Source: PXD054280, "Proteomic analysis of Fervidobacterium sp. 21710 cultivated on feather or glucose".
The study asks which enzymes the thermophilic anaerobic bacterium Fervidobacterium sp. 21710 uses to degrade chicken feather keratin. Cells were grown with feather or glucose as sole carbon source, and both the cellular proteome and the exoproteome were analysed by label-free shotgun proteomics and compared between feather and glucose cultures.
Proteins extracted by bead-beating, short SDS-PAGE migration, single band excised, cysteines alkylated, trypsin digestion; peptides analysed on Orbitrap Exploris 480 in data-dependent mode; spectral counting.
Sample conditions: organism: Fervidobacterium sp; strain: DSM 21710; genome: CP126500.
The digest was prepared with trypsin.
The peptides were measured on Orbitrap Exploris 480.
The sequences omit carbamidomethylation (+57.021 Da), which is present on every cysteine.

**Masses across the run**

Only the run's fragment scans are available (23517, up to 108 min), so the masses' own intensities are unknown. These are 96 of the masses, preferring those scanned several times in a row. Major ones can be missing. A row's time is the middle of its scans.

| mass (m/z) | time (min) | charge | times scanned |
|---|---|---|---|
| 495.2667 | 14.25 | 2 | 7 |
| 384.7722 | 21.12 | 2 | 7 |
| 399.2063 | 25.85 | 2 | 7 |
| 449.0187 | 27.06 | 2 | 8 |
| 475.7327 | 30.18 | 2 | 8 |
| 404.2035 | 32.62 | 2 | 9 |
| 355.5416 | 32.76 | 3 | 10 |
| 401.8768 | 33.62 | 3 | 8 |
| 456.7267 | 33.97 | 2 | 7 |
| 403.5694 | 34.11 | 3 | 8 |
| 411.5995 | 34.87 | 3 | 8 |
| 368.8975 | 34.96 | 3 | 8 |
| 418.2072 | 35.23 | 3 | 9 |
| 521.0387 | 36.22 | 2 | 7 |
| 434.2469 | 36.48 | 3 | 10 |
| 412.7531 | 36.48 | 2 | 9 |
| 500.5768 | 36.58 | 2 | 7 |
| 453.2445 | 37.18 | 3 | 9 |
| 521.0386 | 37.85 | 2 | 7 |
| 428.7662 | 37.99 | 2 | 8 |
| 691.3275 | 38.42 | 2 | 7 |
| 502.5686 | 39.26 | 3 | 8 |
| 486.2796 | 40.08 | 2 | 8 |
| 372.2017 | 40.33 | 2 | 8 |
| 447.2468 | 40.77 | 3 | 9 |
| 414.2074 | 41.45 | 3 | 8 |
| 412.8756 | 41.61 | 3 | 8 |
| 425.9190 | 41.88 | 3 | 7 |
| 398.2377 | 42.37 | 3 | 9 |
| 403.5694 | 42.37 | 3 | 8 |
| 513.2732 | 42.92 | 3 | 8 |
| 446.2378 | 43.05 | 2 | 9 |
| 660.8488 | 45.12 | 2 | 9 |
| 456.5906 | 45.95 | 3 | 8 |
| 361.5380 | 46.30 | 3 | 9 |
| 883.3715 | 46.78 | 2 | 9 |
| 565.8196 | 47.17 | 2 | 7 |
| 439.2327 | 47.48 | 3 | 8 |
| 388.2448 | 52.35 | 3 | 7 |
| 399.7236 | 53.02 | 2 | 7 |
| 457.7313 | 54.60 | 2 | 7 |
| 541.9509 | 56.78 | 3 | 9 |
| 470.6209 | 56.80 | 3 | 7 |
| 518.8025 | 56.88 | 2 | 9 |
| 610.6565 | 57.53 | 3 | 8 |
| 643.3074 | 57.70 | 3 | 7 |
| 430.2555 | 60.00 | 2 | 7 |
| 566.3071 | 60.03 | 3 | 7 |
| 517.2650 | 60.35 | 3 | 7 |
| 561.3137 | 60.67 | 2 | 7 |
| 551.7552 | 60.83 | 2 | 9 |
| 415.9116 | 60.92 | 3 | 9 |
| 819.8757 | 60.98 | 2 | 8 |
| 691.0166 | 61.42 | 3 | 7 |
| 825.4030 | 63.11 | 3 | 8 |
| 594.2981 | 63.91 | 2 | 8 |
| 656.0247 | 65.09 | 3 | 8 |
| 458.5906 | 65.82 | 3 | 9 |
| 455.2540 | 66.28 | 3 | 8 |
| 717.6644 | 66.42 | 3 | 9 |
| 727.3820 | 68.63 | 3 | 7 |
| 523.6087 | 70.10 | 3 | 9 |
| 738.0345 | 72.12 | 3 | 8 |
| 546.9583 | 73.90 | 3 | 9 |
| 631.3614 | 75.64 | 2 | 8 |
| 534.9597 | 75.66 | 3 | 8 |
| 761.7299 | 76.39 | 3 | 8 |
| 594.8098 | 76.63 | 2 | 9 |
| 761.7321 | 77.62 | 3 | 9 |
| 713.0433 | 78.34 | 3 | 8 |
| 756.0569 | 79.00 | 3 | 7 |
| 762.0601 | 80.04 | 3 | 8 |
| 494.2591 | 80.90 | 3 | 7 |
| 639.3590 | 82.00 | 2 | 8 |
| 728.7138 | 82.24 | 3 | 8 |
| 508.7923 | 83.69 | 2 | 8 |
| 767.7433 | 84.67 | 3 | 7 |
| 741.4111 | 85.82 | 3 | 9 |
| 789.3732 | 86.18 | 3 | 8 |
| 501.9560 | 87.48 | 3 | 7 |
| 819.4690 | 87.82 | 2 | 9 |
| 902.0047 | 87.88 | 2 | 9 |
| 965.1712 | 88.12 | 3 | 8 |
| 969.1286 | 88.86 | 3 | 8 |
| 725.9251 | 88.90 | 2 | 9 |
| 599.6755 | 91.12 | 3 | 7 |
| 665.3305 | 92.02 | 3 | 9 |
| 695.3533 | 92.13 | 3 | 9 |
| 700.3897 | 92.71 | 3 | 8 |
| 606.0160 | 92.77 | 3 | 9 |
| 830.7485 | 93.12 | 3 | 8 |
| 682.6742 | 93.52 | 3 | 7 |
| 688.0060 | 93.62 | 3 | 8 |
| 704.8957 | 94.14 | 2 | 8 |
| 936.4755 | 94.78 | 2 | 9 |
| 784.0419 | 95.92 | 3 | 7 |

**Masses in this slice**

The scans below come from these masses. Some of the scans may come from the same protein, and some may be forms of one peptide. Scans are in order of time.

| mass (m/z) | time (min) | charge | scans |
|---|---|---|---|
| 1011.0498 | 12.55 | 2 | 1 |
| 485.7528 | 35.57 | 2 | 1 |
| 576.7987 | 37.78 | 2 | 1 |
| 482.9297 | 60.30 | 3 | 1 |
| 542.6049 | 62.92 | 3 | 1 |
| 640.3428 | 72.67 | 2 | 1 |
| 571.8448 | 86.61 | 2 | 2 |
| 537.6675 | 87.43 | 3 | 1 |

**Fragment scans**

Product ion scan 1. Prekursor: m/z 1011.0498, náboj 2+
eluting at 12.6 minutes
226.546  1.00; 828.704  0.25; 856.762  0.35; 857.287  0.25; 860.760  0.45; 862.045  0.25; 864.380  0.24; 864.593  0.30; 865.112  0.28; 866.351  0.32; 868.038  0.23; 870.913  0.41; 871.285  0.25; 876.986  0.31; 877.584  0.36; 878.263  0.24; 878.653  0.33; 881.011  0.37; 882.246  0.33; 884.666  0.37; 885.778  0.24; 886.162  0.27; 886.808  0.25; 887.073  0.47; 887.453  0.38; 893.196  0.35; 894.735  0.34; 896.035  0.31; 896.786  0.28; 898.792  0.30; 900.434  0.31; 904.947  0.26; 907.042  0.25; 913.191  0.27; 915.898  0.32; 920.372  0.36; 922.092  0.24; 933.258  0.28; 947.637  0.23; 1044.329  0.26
Proposed peptides: no reliable match

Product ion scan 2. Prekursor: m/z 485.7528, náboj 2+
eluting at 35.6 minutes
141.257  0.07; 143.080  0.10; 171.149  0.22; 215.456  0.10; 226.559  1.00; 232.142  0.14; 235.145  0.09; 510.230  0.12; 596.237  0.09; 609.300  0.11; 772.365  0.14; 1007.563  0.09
Proposed peptides:
* VVYVYDGR (99%)
Peak identities:
a(2)	171.149
y(2)	232.142
y(4)	510.230
y(5)	609.300
y(6)	772.365

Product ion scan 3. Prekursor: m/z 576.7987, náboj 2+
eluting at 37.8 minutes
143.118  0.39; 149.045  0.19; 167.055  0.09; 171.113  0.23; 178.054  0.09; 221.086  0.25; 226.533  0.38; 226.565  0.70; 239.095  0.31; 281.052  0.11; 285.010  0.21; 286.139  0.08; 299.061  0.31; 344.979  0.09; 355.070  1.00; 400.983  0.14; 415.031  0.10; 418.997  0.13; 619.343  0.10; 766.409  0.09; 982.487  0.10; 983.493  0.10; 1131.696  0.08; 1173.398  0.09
Proposed peptides:
* AVDTFNSTIGK (90%)
Peak identities:
a(2)	143.118
b(2)	171.113
b(3)	286.139
y(6)	619.343
y(7)	766.409
y(9)	982.487
y(9) M+1	983.493

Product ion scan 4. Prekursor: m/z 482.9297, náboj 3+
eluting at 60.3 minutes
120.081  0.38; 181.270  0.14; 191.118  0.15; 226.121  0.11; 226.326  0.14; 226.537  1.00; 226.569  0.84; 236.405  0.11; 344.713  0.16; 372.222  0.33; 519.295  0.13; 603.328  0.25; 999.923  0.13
Proposed peptides:
* AFIRDIPDFPQK (90%)
Peak identities:
imm F	120.081
a(2)	191.118
y(3)	372.222
y(4)	519.295
b(5)	603.328

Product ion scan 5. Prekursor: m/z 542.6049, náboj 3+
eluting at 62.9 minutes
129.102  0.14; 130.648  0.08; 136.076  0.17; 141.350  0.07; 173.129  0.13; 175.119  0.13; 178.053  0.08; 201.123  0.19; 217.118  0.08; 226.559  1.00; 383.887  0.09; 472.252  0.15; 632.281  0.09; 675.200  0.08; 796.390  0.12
Proposed peptides:
* KYEFDLVVCPEAR (90%)
Peak identities:
imm Y	136.076
y(1)	175.119
y(4)	472.252
y(5)	632.281
b(6)	796.390

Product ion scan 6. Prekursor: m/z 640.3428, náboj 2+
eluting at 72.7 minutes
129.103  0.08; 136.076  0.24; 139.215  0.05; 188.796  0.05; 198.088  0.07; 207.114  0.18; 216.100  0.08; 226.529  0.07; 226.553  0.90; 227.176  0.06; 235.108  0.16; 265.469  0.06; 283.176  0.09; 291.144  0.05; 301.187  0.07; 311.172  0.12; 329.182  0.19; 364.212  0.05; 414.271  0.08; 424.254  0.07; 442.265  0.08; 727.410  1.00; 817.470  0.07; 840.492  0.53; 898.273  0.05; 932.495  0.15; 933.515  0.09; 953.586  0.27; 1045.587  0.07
Proposed peptides:
* YAIDTIVEEVK (90%)
Peak identities:
y(1)-H2O	129.103
imm Y	136.076
a(2)	207.114
b(2)	235.108
y(7)	817.470
y(8)	932.495
y(9)	1045.587

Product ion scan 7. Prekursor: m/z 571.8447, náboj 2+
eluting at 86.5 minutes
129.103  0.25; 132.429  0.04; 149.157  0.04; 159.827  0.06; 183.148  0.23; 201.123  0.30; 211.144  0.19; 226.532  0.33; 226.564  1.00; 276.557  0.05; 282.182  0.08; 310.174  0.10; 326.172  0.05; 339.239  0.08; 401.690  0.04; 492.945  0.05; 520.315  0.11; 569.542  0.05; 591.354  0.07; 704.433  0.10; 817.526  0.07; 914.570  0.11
Proposed peptides:
* DLPIIAPIKY (99%)
Peak identities:
a(2)	201.123
int. IAP	282.182
y(2)	310.174
b(3)	326.172
int. PIK	339.239
y(4)	520.315
y(5)	591.354
y(6)	704.433
y(7)	817.526
y(8)	914.570

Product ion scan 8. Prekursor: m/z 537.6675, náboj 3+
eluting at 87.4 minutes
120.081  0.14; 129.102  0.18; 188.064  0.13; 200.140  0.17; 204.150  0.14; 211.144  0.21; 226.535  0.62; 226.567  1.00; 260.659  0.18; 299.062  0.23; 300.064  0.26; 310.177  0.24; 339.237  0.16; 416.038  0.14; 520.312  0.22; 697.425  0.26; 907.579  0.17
Proposed peptides:
* NLLKDLPIIAPIKY (90%)
Peak identities:
a(2)	200.140
y(4)(2+)	260.659
y(2)	310.177
int. PIK	339.237
y(4)	520.312
b(6)	697.425

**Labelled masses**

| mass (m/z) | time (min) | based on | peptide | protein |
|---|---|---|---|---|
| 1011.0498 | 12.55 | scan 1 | unknown | - |
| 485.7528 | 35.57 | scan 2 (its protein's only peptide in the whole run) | VVYVYDGR | Aminotransferase IV (A0A7V4KDN1) (rests on one peptide) |
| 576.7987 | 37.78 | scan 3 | AVDTFNSTIGK | ABC transporter substrate-binding protein (A0A172T3D9) |
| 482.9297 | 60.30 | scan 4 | AFIRDIPDFPQK | apt |
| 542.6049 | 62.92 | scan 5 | KYEFDLVVCPEAR | apt |
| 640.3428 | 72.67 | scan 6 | YAIDTIVEEVK | apt |
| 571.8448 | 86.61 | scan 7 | DLPIIAPIKY | apt |
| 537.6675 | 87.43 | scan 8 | NLLKDLPIIAPIKY | apt |

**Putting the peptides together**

- Scans 4, 5, 6, 7 and 8: 5 peptides of Adenine phosphoribosyltransferase (apt, A0A7V4KBV7, Fervidobacterium pennivorans). These scans cover residues 5-16, 35-58 and 157-170 of its 170 residues.